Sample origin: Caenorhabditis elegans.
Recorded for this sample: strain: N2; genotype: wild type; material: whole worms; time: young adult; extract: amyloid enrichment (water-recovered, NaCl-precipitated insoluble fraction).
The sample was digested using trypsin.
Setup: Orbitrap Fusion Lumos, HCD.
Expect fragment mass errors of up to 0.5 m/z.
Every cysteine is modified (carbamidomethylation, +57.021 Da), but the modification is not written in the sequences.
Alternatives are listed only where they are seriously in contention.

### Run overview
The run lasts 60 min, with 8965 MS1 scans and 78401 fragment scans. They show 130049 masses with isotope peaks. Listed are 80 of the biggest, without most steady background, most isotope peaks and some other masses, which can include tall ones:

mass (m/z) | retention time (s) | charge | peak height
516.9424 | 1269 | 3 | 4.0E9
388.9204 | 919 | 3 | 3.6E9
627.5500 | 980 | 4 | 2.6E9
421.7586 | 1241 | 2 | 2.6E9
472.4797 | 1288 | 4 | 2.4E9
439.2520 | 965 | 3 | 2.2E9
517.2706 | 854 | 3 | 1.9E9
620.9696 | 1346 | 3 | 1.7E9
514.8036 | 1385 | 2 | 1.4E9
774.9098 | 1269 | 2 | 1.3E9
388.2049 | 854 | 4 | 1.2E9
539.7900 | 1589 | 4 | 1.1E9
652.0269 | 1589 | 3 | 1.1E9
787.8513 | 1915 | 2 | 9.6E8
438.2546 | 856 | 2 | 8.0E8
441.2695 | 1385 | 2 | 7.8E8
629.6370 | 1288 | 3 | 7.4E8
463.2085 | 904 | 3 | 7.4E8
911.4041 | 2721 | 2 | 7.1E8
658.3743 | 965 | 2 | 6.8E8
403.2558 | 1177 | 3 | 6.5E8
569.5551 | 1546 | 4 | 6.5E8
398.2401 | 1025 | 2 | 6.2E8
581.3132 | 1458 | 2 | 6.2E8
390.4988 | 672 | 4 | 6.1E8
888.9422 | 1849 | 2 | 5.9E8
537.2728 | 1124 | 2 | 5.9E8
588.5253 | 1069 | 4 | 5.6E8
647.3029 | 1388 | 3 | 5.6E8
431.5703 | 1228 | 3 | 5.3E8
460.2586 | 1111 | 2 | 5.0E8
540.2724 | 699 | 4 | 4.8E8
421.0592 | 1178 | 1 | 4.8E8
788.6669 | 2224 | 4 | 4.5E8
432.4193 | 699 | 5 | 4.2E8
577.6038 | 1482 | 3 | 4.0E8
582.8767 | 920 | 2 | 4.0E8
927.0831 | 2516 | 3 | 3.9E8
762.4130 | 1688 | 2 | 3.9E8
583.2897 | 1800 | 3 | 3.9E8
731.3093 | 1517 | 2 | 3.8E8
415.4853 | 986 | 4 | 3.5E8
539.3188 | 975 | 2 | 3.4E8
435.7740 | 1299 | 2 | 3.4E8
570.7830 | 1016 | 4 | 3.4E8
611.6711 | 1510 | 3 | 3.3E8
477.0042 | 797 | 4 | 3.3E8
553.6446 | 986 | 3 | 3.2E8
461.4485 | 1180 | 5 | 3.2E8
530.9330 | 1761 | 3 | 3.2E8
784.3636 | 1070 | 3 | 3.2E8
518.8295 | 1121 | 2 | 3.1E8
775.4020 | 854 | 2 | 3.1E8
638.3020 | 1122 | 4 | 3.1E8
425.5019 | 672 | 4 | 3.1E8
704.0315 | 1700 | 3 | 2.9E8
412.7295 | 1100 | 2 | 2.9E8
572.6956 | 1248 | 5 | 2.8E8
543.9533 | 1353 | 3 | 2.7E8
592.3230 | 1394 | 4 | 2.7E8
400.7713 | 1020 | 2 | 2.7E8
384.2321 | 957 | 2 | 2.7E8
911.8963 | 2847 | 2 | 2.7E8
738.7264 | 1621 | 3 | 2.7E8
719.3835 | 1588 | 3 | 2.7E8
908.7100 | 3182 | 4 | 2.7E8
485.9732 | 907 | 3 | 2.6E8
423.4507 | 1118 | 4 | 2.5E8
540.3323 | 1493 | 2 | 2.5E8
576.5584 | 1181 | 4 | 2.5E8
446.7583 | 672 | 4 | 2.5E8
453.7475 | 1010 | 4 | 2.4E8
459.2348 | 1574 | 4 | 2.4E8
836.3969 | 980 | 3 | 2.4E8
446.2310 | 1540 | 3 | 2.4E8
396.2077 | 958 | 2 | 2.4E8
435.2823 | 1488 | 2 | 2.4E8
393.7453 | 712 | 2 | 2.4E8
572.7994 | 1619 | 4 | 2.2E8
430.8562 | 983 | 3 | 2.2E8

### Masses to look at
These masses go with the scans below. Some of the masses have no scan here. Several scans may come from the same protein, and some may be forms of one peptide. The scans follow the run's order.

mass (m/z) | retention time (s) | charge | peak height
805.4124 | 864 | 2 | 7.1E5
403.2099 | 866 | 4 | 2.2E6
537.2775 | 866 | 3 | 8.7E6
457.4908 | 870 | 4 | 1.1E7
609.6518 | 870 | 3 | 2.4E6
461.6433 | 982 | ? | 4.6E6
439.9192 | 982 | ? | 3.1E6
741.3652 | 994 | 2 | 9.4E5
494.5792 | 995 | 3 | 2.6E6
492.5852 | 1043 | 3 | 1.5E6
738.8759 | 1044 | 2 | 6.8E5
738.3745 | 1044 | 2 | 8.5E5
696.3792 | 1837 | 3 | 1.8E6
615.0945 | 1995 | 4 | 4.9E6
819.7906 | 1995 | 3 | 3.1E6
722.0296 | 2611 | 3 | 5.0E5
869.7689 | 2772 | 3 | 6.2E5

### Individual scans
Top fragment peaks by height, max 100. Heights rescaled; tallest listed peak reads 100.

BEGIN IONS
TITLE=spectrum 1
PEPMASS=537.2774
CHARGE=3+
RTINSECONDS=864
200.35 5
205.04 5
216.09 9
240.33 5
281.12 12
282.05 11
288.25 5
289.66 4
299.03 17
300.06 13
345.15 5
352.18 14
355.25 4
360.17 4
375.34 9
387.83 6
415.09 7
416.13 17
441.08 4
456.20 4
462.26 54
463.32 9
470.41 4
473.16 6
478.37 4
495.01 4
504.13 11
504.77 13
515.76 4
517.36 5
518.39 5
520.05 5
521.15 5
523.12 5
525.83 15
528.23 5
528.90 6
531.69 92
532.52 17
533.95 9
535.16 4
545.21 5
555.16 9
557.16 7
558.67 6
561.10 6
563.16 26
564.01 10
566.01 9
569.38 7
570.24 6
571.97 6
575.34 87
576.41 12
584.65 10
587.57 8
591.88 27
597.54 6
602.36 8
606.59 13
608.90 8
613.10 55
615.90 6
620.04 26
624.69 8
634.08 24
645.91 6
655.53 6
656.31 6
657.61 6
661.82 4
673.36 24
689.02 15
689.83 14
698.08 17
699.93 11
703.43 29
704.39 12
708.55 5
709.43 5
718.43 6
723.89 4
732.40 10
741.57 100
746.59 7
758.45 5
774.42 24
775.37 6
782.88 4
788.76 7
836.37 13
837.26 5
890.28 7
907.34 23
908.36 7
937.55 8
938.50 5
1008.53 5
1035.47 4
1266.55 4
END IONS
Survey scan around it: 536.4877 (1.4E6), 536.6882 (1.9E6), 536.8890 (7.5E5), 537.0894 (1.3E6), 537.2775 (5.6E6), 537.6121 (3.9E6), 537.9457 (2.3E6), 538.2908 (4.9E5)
Peptide: KSQEEAYAKLSAER [high, 99%]
Peak identities:
- 216.09: b_2
- 352.18: y_6^2
- 375.34: y_3
- 387.83: y_7^2
- 456.20: b_4-17
- 462.26: y_4
- 463.32: y_4 M+1
- 473.16: b_4
- 504.77: y_9^2
- 531.69: precursor-18^3
- 566.01: b_10-18^2
- 569.38: y_10^2
- 575.34: y_5
- 576.41: y_5 M+1
- 602.36: b_5
- 634.08: y_11^2
- 656.31: b_6-17
- 673.36: b_6
- 689.02: y_12-18^2
- 698.08: y_12^2
- 703.43: y_6
- 704.39: y_6 M+1
- 718.43: b_13^2
- 732.40: y_13-18^2
- 741.57: y_13^2
- 774.42: y_7
- 775.37: y_7 M+1
- 836.37: b_7
- 837.26: b_7 M+1
- 907.34: b_8
- 908.36: b_8 M+1
- 937.55: y_8
- 938.50: y_8 M+1
- 1008.53: y_9
- 1035.47: b_9
- 1266.55: y_11

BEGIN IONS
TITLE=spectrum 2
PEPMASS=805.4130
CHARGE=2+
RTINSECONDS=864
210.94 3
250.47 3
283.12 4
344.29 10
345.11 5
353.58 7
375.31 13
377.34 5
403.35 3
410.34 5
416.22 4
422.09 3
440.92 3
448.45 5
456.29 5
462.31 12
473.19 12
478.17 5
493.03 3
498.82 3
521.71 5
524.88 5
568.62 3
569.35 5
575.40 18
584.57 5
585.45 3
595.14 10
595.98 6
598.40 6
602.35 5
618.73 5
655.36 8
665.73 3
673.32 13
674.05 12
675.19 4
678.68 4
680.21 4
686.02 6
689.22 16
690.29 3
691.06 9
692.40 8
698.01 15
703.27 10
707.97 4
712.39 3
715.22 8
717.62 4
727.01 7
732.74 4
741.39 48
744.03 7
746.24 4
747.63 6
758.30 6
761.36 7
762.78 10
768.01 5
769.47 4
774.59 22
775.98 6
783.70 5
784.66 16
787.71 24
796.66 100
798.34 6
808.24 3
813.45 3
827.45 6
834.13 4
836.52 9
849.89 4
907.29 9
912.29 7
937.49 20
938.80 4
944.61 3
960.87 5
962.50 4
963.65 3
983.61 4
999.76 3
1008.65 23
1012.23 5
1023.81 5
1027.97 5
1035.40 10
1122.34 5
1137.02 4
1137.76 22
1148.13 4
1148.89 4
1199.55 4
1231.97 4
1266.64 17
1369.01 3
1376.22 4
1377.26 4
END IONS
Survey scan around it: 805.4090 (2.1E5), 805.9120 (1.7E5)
The same neutral mass as scan 1, at another charge and at about the same time. Shared peaks include scan 1's y_5, y_6, y_7, y_8, y_9, y_11, y_12^2 and y_13^2.
Peptide: KSQEEAYAKLSAER [high, 99%]
Peak identities:
- 344.29: b_3
- 375.31: y_3
- 456.29: b_4-17
- 462.31: y_4
- 473.19: b_4
- 575.40: y_5
- 602.35: b_5
- 655.36: b_6-18
- 673.32: b_6
- 698.01: y_12^2
- 703.27: y_6
- 741.39: y_13^2
- 774.59: y_7
- 796.66: precursor-18^2
- 836.52: b_7
- 907.29: b_8
- 937.49: y_8
- 1008.65: y_9
- 1035.40: b_9
- 1137.76: y_10
- 1266.64: y_11

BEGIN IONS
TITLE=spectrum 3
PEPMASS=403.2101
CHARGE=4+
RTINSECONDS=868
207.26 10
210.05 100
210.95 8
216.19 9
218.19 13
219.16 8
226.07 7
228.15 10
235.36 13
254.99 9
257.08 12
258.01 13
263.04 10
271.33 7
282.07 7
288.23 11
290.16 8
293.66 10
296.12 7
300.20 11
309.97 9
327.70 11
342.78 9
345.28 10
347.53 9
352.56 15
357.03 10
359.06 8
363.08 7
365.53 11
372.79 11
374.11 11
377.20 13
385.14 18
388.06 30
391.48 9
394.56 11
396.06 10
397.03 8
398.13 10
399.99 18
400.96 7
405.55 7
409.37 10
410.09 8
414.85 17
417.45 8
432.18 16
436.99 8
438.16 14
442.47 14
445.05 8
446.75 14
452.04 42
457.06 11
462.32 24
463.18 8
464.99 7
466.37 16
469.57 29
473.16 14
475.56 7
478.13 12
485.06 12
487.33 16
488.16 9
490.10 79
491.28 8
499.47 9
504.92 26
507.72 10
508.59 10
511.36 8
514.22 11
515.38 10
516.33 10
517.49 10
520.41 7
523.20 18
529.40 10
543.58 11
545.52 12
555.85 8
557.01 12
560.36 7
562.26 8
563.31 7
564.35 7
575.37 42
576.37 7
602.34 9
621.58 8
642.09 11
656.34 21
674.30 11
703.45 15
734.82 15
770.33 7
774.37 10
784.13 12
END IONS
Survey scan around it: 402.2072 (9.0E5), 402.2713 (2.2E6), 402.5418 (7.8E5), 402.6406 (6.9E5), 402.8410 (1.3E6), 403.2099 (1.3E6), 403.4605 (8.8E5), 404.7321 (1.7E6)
The same neutral mass as scan 2, in a different charge state and at about the same time. The peaks in common include that scan's b_4, b_5, y_4, y_5, y_6 and y_7.
Peptide: KSQEEAYAKLSAER [high, 98%]
Peak identities:
- 216.19: b_2
- 462.32: y_4
- 463.18: y_4 M+1
- 469.57: y_8^2
- 473.16: b_4
- 504.92: y_9^2
- 575.37: y_5
- 576.37: y_5 M+1
- 602.34: b_5
- 703.45: y_6
- 774.37: y_7

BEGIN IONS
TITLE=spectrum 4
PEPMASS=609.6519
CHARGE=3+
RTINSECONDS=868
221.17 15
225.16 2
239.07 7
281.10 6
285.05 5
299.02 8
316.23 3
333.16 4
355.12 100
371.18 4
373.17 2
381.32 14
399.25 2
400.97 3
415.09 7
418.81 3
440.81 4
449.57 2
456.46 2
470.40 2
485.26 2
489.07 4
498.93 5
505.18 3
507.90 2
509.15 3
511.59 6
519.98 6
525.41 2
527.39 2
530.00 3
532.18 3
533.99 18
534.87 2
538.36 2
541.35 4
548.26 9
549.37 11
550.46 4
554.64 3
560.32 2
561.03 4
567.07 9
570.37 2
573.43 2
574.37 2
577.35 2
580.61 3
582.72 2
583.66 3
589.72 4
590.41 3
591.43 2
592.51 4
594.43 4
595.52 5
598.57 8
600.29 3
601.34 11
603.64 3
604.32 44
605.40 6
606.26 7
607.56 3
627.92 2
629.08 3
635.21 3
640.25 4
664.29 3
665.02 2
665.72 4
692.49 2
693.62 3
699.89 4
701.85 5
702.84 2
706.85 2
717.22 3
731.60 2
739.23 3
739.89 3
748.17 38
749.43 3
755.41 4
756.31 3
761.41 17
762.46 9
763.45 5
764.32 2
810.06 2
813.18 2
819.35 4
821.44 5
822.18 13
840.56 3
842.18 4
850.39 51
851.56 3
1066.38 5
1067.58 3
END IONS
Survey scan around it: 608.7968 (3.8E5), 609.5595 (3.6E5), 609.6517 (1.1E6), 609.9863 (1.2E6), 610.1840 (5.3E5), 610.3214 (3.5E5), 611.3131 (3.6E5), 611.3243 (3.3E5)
Peptide: KGFPNRTQHPDFVQR [high, 99%]
Peak identities:
- 381.32: y_6^2
- 533.99: b_9^2
- 548.26: y_13^3
- 549.37: y_4
- 550.46: y_4 M+1
- 567.07: y_14^3
- 664.29: y_5
- 748.17: y_12^2
- 761.41: y_6
- 762.46: y_6 M+1
- 850.39: y_14^2

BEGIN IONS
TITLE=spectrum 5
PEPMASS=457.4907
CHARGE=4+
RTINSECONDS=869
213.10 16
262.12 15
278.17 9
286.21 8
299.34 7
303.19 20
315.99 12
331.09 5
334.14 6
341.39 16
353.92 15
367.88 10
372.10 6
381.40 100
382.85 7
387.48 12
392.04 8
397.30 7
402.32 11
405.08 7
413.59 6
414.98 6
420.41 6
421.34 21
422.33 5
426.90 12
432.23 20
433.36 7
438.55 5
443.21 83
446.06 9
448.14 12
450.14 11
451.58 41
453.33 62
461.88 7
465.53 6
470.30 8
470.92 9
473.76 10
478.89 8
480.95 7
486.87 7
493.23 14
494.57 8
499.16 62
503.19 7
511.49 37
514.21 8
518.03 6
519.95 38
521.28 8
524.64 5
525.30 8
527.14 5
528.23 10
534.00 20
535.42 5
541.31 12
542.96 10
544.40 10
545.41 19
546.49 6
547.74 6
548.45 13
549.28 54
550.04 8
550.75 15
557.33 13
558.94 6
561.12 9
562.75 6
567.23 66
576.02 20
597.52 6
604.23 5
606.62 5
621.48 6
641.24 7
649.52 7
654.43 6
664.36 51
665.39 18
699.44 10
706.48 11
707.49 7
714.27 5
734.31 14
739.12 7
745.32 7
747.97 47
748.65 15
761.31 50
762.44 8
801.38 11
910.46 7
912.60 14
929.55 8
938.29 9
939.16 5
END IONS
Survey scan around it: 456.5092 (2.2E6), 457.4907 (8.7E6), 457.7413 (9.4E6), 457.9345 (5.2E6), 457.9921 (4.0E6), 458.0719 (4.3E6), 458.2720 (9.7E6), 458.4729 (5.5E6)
Same neutral mass as scan 4, in a different charge state and at about the same time. Recurring here: that scan's b_9^2, y_4, y_5, y_6, y_6^2, y_12^2 and y_14^3.
Peptide: KGFPNRTQHPDFVQR [high, 99%]
Peak identities:
- 303.19: y_2
- 381.40: y_6^2
- 402.32: y_3
- 450.14: y_7^2
- 453.33: precursor-18^4
- 499.16: y_12^3
- 534.00: b_9^2
- 544.40: b_5
- 549.28: y_4
- 567.23: y_14^3
- 664.36: y_5
- 665.39: y_5 M+1
- 699.44: y_11^2
- 747.97: y_12^2
- 761.31: y_6
- 762.44: y_6 M+1
- 801.38: b_7
- 929.55: b_8

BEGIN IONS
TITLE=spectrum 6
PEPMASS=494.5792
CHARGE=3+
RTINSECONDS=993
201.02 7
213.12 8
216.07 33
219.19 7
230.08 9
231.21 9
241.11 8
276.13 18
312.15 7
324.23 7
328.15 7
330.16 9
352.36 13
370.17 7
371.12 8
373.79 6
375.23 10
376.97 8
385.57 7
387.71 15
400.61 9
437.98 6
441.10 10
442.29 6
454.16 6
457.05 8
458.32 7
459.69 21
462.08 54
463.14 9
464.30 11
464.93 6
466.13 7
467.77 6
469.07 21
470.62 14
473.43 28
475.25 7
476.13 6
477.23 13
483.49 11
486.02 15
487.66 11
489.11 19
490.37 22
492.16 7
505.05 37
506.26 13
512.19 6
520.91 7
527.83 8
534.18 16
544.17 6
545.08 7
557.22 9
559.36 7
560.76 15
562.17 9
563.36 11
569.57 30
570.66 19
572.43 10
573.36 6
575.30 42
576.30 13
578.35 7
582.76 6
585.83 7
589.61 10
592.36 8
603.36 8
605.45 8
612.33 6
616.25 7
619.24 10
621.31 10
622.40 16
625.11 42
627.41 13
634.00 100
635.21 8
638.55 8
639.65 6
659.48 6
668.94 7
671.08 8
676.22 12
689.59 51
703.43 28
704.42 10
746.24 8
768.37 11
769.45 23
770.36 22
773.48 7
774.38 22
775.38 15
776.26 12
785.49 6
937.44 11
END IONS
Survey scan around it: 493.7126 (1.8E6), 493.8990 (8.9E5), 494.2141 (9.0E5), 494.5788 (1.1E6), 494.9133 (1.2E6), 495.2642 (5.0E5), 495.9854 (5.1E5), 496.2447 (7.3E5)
Against scan 1, the neutral mass is about 128.09 Da lighter. Recurring here: that scan's y_6, y_6^2, y_7, y_7^2, y_8, y_9^2, y_10^2 and y_11^2.
Peptide: SQEEAYAKLSAER [high, 99%]
Peak identities:
- 216.07: b_2
- 352.36: y_6^2
- 375.23: y_3
- 387.71: y_7^2
- 454.16: b_8^2
- 462.08: y_4
- 463.14: y_4 M+1
- 505.05: y_9^2
- 569.57: y_10^2
- 575.30: y_5
- 576.30: y_5 M+1
- 634.00: y_11^2
- 703.43: y_6
- 704.42: y_6 M+1
- 774.38: y_7
- 937.44: y_8

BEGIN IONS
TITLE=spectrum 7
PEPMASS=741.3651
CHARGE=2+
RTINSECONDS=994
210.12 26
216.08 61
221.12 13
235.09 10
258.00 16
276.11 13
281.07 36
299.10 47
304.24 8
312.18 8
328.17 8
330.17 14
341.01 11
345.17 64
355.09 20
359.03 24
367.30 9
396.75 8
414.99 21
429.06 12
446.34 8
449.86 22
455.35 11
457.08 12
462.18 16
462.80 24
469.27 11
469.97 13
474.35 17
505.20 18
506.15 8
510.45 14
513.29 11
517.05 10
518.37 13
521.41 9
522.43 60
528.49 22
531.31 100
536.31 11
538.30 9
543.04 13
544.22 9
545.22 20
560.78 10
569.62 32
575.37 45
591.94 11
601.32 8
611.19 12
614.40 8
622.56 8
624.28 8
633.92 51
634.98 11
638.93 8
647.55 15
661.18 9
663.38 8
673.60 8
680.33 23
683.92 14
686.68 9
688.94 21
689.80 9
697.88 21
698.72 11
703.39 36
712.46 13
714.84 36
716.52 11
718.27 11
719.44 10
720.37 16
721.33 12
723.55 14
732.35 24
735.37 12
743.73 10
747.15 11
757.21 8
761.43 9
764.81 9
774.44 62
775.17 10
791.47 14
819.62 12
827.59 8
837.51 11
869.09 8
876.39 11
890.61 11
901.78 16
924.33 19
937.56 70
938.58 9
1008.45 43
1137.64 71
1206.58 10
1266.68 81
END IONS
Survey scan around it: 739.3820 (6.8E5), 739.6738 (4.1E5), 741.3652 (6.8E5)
The same neutral mass as scan 6, at another charge and at about the same time. The peaks in common include scan 6's b_2, y_4, y_5, y_6, y_7, y_8, y_10^2 and y_11^2.
Peptide: SQEEAYAKLSAER [high, 99%]
Peak identities:
- 216.08: b_2
- 304.24: y_2
- 328.17: b_3-17
- 345.17: b_3
- 462.18: y_4
- 469.27: y_8^2
- 474.35: b_4
- 545.22: b_5
- 569.62: y_10^2
- 575.37: y_5
- 633.92: y_11^2
- 697.88: y_12^2
- 703.39: y_6
- 732.35: precursor-18^2
- 774.44: y_7
- 937.56: y_8
- 938.58: y_8 M+1
- 1008.45: y_9
- 1137.64: y_10
- 1266.68: y_11

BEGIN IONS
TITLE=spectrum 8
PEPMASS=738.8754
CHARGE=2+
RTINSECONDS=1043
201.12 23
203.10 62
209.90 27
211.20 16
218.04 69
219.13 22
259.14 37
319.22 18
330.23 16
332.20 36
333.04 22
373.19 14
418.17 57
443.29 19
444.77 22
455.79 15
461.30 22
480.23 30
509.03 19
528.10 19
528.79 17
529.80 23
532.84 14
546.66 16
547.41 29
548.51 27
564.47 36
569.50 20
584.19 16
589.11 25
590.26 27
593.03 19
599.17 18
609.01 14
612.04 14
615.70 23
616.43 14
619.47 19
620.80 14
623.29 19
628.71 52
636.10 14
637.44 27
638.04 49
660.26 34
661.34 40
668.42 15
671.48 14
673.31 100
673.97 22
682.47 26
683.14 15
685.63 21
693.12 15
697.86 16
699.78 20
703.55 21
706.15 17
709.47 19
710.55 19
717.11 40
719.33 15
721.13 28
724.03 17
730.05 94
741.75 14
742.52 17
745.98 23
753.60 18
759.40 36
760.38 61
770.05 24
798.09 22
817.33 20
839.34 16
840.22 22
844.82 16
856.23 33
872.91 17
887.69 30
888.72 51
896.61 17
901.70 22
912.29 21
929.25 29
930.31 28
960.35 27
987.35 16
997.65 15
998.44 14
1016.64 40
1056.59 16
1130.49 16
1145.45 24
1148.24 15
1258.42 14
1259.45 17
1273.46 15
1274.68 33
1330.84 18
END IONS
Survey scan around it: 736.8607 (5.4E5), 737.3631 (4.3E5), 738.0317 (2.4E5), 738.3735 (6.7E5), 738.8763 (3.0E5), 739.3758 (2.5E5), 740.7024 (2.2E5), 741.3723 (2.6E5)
Peptide: MAEEQ[+0.9840]KVLEAEAK [low, 60%]; else MAEEQKVLEAEAK as its M+1 isotope [very low, 30%]
Deamidation and a 13C precursor both add about 1 Da.
Peak identities for the first candidate:
- 201.12: y_2-17
- 203.10: b_2
- 218.04: y_2
- 330.23: y_3-17
- 332.20: b_3
- 418.17: y_4
- 443.29: b_4-18
- 461.30: b_4
- 509.03: y_9^2
- 547.41: y_5
- 590.26: b_5
- 638.04: y_11^2
- 660.26: y_6
- 673.31: y_12^2
- 730.05: precursor-18^2
- 759.40: y_7
- 817.33: b_7
- 887.69: y_8
- 1016.64: y_9
- 1130.49: b_10
- 1145.45: y_10
- 1259.45: b_11
- 1274.68: y_11

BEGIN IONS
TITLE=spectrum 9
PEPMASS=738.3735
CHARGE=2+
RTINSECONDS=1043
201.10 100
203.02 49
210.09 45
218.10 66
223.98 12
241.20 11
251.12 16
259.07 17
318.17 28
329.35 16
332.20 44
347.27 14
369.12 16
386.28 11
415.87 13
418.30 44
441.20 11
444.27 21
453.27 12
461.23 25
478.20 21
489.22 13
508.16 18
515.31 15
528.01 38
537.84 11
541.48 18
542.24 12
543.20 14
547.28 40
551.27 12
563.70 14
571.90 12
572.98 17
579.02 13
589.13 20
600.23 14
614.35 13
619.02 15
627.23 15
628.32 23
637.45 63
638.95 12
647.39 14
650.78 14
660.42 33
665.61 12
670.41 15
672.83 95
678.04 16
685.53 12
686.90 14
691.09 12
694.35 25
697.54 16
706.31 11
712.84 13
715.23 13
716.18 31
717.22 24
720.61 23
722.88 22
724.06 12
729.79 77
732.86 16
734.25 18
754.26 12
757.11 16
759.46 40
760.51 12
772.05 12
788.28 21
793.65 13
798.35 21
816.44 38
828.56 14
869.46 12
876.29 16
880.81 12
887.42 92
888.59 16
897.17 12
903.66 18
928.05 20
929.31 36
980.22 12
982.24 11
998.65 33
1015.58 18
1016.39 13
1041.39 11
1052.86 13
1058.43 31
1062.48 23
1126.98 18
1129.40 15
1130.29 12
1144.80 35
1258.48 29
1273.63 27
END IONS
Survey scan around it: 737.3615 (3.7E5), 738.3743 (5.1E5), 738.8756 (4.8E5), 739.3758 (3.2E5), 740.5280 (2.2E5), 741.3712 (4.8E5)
Peptide: MAEEQKVLEAEAK [high, 99%]
Peak identities:
- 203.02: b_2
- 218.10: y_2
- 332.20: b_3
- 347.27: y_3
- 418.30: y_4
- 461.23: b_4
- 547.28: y_5
- 572.98: y_10^2
- 589.13: b_5
- 637.45: y_11^2
- 660.42: y_6
- 672.83: y_12^2
- 729.79: precursor-18^2
- 759.46: y_7
- 760.51: y_7 M+1
- 798.35: b_7-18
- 816.44: b_7
- 887.42: y_8
- 888.59: y_8 M+1
- 929.31: b_8
- 1015.58: y_9
- 1016.39: y_9 M+1
- 1058.43: b_9
- 1144.80: y_10
- 1258.48: b_11
- 1273.63: y_11

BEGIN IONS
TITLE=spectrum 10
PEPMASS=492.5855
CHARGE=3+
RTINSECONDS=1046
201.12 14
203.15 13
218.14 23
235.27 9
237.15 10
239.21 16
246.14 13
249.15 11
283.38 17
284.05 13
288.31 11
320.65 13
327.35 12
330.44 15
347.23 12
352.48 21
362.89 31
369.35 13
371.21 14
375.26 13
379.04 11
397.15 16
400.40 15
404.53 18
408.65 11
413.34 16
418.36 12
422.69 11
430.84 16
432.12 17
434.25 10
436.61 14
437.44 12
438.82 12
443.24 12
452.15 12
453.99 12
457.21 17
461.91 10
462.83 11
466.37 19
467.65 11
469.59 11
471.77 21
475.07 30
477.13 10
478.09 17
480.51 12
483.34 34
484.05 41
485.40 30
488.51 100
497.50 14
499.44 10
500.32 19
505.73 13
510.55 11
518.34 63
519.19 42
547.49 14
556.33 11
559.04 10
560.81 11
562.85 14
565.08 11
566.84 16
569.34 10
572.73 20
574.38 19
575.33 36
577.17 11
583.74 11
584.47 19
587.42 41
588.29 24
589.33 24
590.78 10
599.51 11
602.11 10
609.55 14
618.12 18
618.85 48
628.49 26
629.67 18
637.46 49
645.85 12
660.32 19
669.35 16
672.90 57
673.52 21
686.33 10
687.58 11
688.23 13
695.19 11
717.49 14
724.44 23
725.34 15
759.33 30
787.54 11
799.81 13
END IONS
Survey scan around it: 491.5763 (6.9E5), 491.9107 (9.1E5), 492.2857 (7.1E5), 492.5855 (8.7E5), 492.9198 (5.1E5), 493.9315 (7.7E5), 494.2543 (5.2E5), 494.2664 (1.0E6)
The same neutral mass as scan 9, in a different charge state and at about the same time. Recurring here: that scan's b_2, b_5, y_2, y_3, y_6, y_7, y_11^2 and y_12^2.
Peptide: MAEEQKVLEAEAK [high, 99%]
Peak identities:
- 203.15: b_2
- 218.14: y_2
- 347.23: y_3
- 589.33: b_5
- 637.46: y_11^2
- 660.32: y_6
- 672.90: y_12^2
- 759.33: y_7

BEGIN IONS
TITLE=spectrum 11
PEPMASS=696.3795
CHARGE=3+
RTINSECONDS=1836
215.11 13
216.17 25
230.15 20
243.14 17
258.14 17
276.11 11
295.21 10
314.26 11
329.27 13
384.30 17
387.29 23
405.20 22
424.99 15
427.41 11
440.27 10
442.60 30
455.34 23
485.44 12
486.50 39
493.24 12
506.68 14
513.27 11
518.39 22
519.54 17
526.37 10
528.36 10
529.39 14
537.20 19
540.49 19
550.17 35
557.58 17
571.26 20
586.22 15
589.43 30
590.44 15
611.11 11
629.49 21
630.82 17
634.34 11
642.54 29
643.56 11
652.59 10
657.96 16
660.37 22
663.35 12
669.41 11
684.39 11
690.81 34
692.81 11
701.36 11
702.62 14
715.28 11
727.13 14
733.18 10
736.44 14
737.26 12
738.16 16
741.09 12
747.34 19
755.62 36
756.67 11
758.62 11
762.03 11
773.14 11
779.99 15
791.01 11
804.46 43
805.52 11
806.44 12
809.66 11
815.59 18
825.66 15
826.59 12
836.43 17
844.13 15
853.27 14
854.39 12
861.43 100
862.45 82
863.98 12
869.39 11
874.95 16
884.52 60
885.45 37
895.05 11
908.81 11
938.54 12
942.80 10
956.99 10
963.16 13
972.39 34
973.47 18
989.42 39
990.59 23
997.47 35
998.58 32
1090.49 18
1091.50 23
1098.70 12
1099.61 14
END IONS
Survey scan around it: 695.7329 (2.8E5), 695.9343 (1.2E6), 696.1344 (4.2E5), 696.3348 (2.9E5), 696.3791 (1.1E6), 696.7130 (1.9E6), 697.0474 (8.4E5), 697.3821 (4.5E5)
Peptide: SKLLEALELTQGGSAAIEEK [high, 99%]
Peak identities:
- 216.17: b_2
- 276.11: y_2
- 329.27: b_3
- 405.20: y_3
- 518.39: y_4
- 550.17: b_10^2
- 571.26: b_5 or y_5-18
- 589.43: y_5
- 590.44: y_5 M+1
- 642.54: b_12^2 or b_6
- 660.37: y_6
- 690.81: precursor-18^3
- 747.34: y_7
- 755.62: b_7
- 756.67: b_7 M+1
- 804.46: y_8
- 805.52: y_8 M+1
- 861.43: y_9
- 884.52: b_8
- 885.45: b_8 M+1
- 989.42: y_10
- 990.59: y_10 M+1
- 997.47: b_9
- 1090.49: y_11
- 1098.70: b_10

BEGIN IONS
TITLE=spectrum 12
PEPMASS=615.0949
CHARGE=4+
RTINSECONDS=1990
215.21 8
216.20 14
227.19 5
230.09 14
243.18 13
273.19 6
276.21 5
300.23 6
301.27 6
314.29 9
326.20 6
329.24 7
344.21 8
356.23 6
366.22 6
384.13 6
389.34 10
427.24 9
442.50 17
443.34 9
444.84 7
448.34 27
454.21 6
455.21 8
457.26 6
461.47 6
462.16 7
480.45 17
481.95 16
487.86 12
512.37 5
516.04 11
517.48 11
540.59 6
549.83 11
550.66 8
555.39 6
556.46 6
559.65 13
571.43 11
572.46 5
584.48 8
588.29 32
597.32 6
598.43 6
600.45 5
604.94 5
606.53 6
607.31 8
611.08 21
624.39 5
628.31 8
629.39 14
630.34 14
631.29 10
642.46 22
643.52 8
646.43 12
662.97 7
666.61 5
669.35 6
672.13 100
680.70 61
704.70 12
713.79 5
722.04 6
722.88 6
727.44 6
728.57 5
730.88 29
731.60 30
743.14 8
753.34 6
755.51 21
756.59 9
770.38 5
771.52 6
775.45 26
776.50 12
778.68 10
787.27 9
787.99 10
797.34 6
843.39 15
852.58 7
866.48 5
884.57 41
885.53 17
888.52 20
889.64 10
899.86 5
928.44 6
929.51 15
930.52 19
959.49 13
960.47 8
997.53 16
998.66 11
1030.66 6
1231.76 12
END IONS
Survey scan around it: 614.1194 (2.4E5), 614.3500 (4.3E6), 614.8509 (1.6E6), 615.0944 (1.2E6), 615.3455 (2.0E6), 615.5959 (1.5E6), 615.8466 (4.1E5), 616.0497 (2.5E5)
Against scan 11, this peptide measures about 370.23 Da heavier. The peaks in common include scan 11's b_2, b_3, b_7, b_8, b_9 and b_10^2. Shifted by that mass: scan 11's y_2 to 646.43 (y_5 here), y_3 to 775.45 (y_6 here), y_4 to 888.52 (y_7 here), y_5 to 959.49 (y_8 here), y_6 to 1030.66 (y_9 here).
Peptide: SKLLEALELTQGGSAAIEEKLTR [high, 99%]
Peak identities:
- 216.20: b_2
- 276.21: y_2
- 329.24: b_3
- 389.34: y_3
- 444.84: y_7^2
- 480.45: y_8^2
- 487.86: y_14^3
- 516.04: y_9^2
- 517.48: y_4
- 549.83: b_10^2
- 571.43: b_5
- 572.46: b_5 M+1
- 588.29: y_11^2
- 624.39: b_6-18
- 629.39: y_5-17
- 642.46: b_6
- 643.52: b_6 M+1
- 646.43: y_5
- 680.70: y_13^2
- 730.88: y_14^2
- 755.51: b_7
- 756.59: b_7 M+1
- 775.45: y_6
- 776.50: y_6 M+1
- 884.57: b_8
- 885.53: b_8 M+1
- 888.52: y_7
- 889.64: y_7 M+1
- 959.49: y_8
- 960.47: y_8 M+1
- 997.53: b_9
- 998.66: b_9 M+1
- 1030.66: y_9
- 1231.76: y_12

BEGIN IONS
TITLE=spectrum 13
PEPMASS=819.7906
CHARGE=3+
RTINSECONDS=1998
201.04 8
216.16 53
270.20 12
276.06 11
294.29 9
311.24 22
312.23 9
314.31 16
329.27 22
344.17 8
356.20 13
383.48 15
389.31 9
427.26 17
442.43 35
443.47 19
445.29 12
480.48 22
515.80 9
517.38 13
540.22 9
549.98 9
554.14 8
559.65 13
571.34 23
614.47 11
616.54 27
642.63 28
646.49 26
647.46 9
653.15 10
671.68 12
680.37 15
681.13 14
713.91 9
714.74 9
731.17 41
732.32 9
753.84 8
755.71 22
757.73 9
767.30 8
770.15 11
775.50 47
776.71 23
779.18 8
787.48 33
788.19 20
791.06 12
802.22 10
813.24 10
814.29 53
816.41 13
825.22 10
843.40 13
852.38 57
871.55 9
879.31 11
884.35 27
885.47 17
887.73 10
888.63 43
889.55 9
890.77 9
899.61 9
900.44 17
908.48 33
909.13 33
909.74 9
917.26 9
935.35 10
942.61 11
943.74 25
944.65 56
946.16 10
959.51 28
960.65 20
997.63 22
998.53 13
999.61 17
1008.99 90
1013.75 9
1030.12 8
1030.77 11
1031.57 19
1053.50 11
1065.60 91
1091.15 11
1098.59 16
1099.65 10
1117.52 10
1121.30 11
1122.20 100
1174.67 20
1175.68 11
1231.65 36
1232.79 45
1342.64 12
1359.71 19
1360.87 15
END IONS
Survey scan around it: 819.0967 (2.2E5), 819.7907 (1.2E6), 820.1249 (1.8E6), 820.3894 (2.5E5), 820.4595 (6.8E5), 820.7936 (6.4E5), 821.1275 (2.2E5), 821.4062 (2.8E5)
The same neutral mass as scan 12, at another charge and at about the same time. Recurring here: that scan's y_6, y_7, y_8, y_8^2, y_9, y_12, y_13^2 and y_14^2.
Peptide: SKLLEALELTQGGSAAIEEKLTR [high, 99%]
Peak identities:
- 216.16: b_2
- 276.06: y_2
- 311.24: b_3-18
- 329.27: b_3
- 389.31: y_3
- 442.43: b_4
- 480.48: y_8^2
- 517.38: y_4
- 549.98: b_10^2
- 571.34: b_5
- 616.54: y_12^2
- 642.63: b_12^2 or b_6
- 646.49: y_5
- 647.46: y_5 M+1
- 680.37: y_13^2
- 731.17: y_14^2
- 775.50: y_6
- 787.48: y_15^2
- 852.38: y_16^2
- 871.55: y_7-17
- 888.63: y_7
- 889.55: y_7 M+1
- 908.48: y_17^2
- 942.61: y_8-17
- 959.51: y_8
- 960.65: y_8 M+1
- 997.63: b_9
- 998.53: b_9 M+1
- 1008.99: y_19^2
- 1030.77: y_9
- 1098.59: b_10
- 1099.65: b_10 M+1
- 1117.52: y_10
- 1174.67: y_11
- 1175.68: y_11 M+1
- 1231.65: y_12
- 1359.71: y_13
- 1360.87: y_13 M+1

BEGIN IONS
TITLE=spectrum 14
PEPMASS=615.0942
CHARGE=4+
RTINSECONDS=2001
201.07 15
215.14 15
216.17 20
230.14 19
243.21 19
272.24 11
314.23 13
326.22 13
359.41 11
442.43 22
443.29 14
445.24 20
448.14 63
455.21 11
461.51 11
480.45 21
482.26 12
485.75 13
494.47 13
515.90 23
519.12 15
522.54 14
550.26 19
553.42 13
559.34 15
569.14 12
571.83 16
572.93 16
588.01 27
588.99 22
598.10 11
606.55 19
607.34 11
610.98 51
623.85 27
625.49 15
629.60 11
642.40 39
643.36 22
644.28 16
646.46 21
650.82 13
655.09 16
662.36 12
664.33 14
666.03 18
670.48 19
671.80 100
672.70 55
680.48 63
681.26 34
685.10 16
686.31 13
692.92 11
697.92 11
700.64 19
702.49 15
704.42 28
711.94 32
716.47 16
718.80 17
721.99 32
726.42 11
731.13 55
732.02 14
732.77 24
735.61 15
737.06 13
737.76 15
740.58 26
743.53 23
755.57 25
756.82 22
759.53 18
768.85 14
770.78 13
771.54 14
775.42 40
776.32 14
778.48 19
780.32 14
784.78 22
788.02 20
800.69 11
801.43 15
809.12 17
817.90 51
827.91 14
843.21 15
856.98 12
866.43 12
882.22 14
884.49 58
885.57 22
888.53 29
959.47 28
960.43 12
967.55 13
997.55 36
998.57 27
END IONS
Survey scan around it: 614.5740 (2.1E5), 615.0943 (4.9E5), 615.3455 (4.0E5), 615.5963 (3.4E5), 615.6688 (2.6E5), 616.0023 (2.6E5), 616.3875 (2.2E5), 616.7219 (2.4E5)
The same neutral mass as scan 13, at another charge and at about the same time. Recurring here: that scan's b_2, b_9, y_5, y_6, y_7, y_8, y_13^2 and y_14^2.
Peptide: SKLLEALELTQGGSAAIEEKLTR [high, 99%]
Peak identities:
- 216.17: b_2
- 588.01: y_11^2
- 610.98: precursor-18^4
- 642.40: b_6 or b_12^2
- 646.46: y_5
- 680.48: y_13^2
- 731.13: y_14^2
- 775.42: y_6
- 776.32: y_6 M+1
- 884.49: b_8
- 885.57: b_8 M+1
- 888.53: y_7
- 959.47: y_8
- 960.43: y_8 M+1
- 997.55: b_9
- 998.57: b_9 M+1

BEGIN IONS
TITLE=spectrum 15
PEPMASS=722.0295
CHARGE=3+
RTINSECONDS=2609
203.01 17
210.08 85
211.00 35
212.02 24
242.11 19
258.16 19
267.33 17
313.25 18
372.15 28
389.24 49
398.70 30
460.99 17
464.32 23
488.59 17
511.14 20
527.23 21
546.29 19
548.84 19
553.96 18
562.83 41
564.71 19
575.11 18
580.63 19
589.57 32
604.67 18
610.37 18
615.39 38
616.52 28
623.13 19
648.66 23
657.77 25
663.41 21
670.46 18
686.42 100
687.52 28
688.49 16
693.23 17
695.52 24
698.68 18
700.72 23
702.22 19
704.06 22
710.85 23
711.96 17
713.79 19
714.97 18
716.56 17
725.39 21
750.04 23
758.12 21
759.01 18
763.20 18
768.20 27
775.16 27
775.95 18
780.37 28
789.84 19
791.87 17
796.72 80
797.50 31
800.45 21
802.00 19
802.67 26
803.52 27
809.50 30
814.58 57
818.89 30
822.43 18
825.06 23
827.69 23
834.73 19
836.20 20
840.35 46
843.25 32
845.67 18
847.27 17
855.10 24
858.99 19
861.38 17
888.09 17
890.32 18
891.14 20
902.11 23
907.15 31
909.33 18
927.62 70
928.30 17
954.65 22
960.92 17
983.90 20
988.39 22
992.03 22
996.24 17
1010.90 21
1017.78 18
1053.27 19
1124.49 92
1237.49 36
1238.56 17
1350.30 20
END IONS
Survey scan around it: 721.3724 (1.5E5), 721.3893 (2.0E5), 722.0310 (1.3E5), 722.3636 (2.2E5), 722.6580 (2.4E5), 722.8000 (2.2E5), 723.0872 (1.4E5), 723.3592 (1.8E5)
Peptide: SSDDMKTCAGAILQALINQK [fairly high, 90%]
Peak identities:
- 258.16: y_2-17
- 389.24: y_3
- 464.32: y_8^2
- 527.23: b_10^2
- 562.83: b_11^2
- 615.39: y_5
- 686.42: y_6
- 687.52: y_6 M+1
- 814.58: y_7
- 927.62: y_8
- 1124.49: b_11
- 1237.49: b_12
- 1238.56: b_12 M+1

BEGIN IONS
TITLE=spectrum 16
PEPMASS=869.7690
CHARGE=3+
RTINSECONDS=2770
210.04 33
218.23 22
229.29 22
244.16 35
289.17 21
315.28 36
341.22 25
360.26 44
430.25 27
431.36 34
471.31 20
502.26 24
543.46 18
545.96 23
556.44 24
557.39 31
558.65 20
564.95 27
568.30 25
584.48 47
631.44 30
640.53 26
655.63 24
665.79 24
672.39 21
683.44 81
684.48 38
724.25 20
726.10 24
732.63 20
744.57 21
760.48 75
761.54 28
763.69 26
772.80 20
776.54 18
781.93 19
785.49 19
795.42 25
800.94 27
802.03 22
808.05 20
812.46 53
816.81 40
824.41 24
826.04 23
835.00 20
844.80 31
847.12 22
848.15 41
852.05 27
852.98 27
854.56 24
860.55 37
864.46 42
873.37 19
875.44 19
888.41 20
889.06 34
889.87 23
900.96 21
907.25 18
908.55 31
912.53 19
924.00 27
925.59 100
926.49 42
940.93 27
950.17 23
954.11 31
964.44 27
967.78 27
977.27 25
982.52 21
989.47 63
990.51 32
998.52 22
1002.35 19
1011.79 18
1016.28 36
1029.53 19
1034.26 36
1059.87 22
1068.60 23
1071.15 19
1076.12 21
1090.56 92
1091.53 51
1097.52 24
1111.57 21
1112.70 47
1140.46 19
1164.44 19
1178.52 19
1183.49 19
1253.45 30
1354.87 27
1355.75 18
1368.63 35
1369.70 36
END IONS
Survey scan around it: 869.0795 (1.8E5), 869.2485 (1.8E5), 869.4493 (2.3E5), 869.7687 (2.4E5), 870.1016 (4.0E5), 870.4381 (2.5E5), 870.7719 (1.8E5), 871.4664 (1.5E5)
Peptide: KNDLLVEIWQDYTTQEEAAAAAK [high, 99%]
Peak identities:
- 218.23: y_2
- 289.17: y_3
- 341.22: b_3-17
- 360.26: y_4
- 431.36: y_5
- 471.31: b_4
- 502.26: y_6
- 545.96: y_11^2
- 556.44: b_9^2 or a_5
- 584.48: b_5
- 631.44: y_7
- 683.44: b_6
- 684.48: b_6 M+1
- 760.48: y_8
- 761.54: y_8 M+1
- 795.42: b_7-17
- 800.94: b_13-18^2
- 812.46: b_7
- 860.55: b_14^2
- 888.41: y_9
- 908.55: b_8-17
- 925.59: b_8
- 926.49: b_8 M+1
- 989.47: y_10
- 990.51: y_10 M+1
- 1090.56: y_11
- 1091.53: y_11 M+1
- 1111.57: b_9
- 1354.87: b_11
- 1355.75: b_11 M+1
- 1368.63: y_13
- 1369.70: y_13 M+1

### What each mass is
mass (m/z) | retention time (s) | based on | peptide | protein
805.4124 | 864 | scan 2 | KSQEEAYAKLSAER | myo-1
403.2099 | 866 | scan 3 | KSQEEAYAKLSAER | myo-1
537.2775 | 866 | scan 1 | KSQEEAYAKLSAER | myo-1
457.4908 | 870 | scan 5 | KGFPNRTQHPDFVQR | myo-1
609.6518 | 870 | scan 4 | KGFPNRTQHPDFVQR | myo-1
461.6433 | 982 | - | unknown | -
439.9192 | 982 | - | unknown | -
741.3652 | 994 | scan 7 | SQEEAYAKLSAER | myo-1
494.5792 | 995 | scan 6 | SQEEAYAKLSAER | myo-1
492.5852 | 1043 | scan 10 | MAEEQKVLEAEAK | myo-1
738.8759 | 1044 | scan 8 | MAEEQ[+0.9840]KVLEAEAK (uncertain) | myo-1
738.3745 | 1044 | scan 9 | MAEEQKVLEAEAK | myo-1
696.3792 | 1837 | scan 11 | SKLLEALELTQGGSAAIEEK | myo-1
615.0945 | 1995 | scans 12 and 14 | SKLLEALELTQGGSAAIEEKLTR | myo-1
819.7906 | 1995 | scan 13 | SKLLEALELTQGGSAAIEEKLTR | myo-1
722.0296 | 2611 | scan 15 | SSDDMKTCAGAILQALINQK | myo-1
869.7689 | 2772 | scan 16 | KNDLLVEIWQDYTTQEEAAAAAK | myo-1

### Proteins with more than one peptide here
- Scans 1, 2, 3, 4, 5, 6, 7, 8, 9, 10, 11, 12, 13, 14, 15 and 16: 8 peptides of Myosin-1 (myo-1, P02567). These scans cover residues 614-636, 712-726, 737-756, 859-871 and 878-914 of its 1938 residues.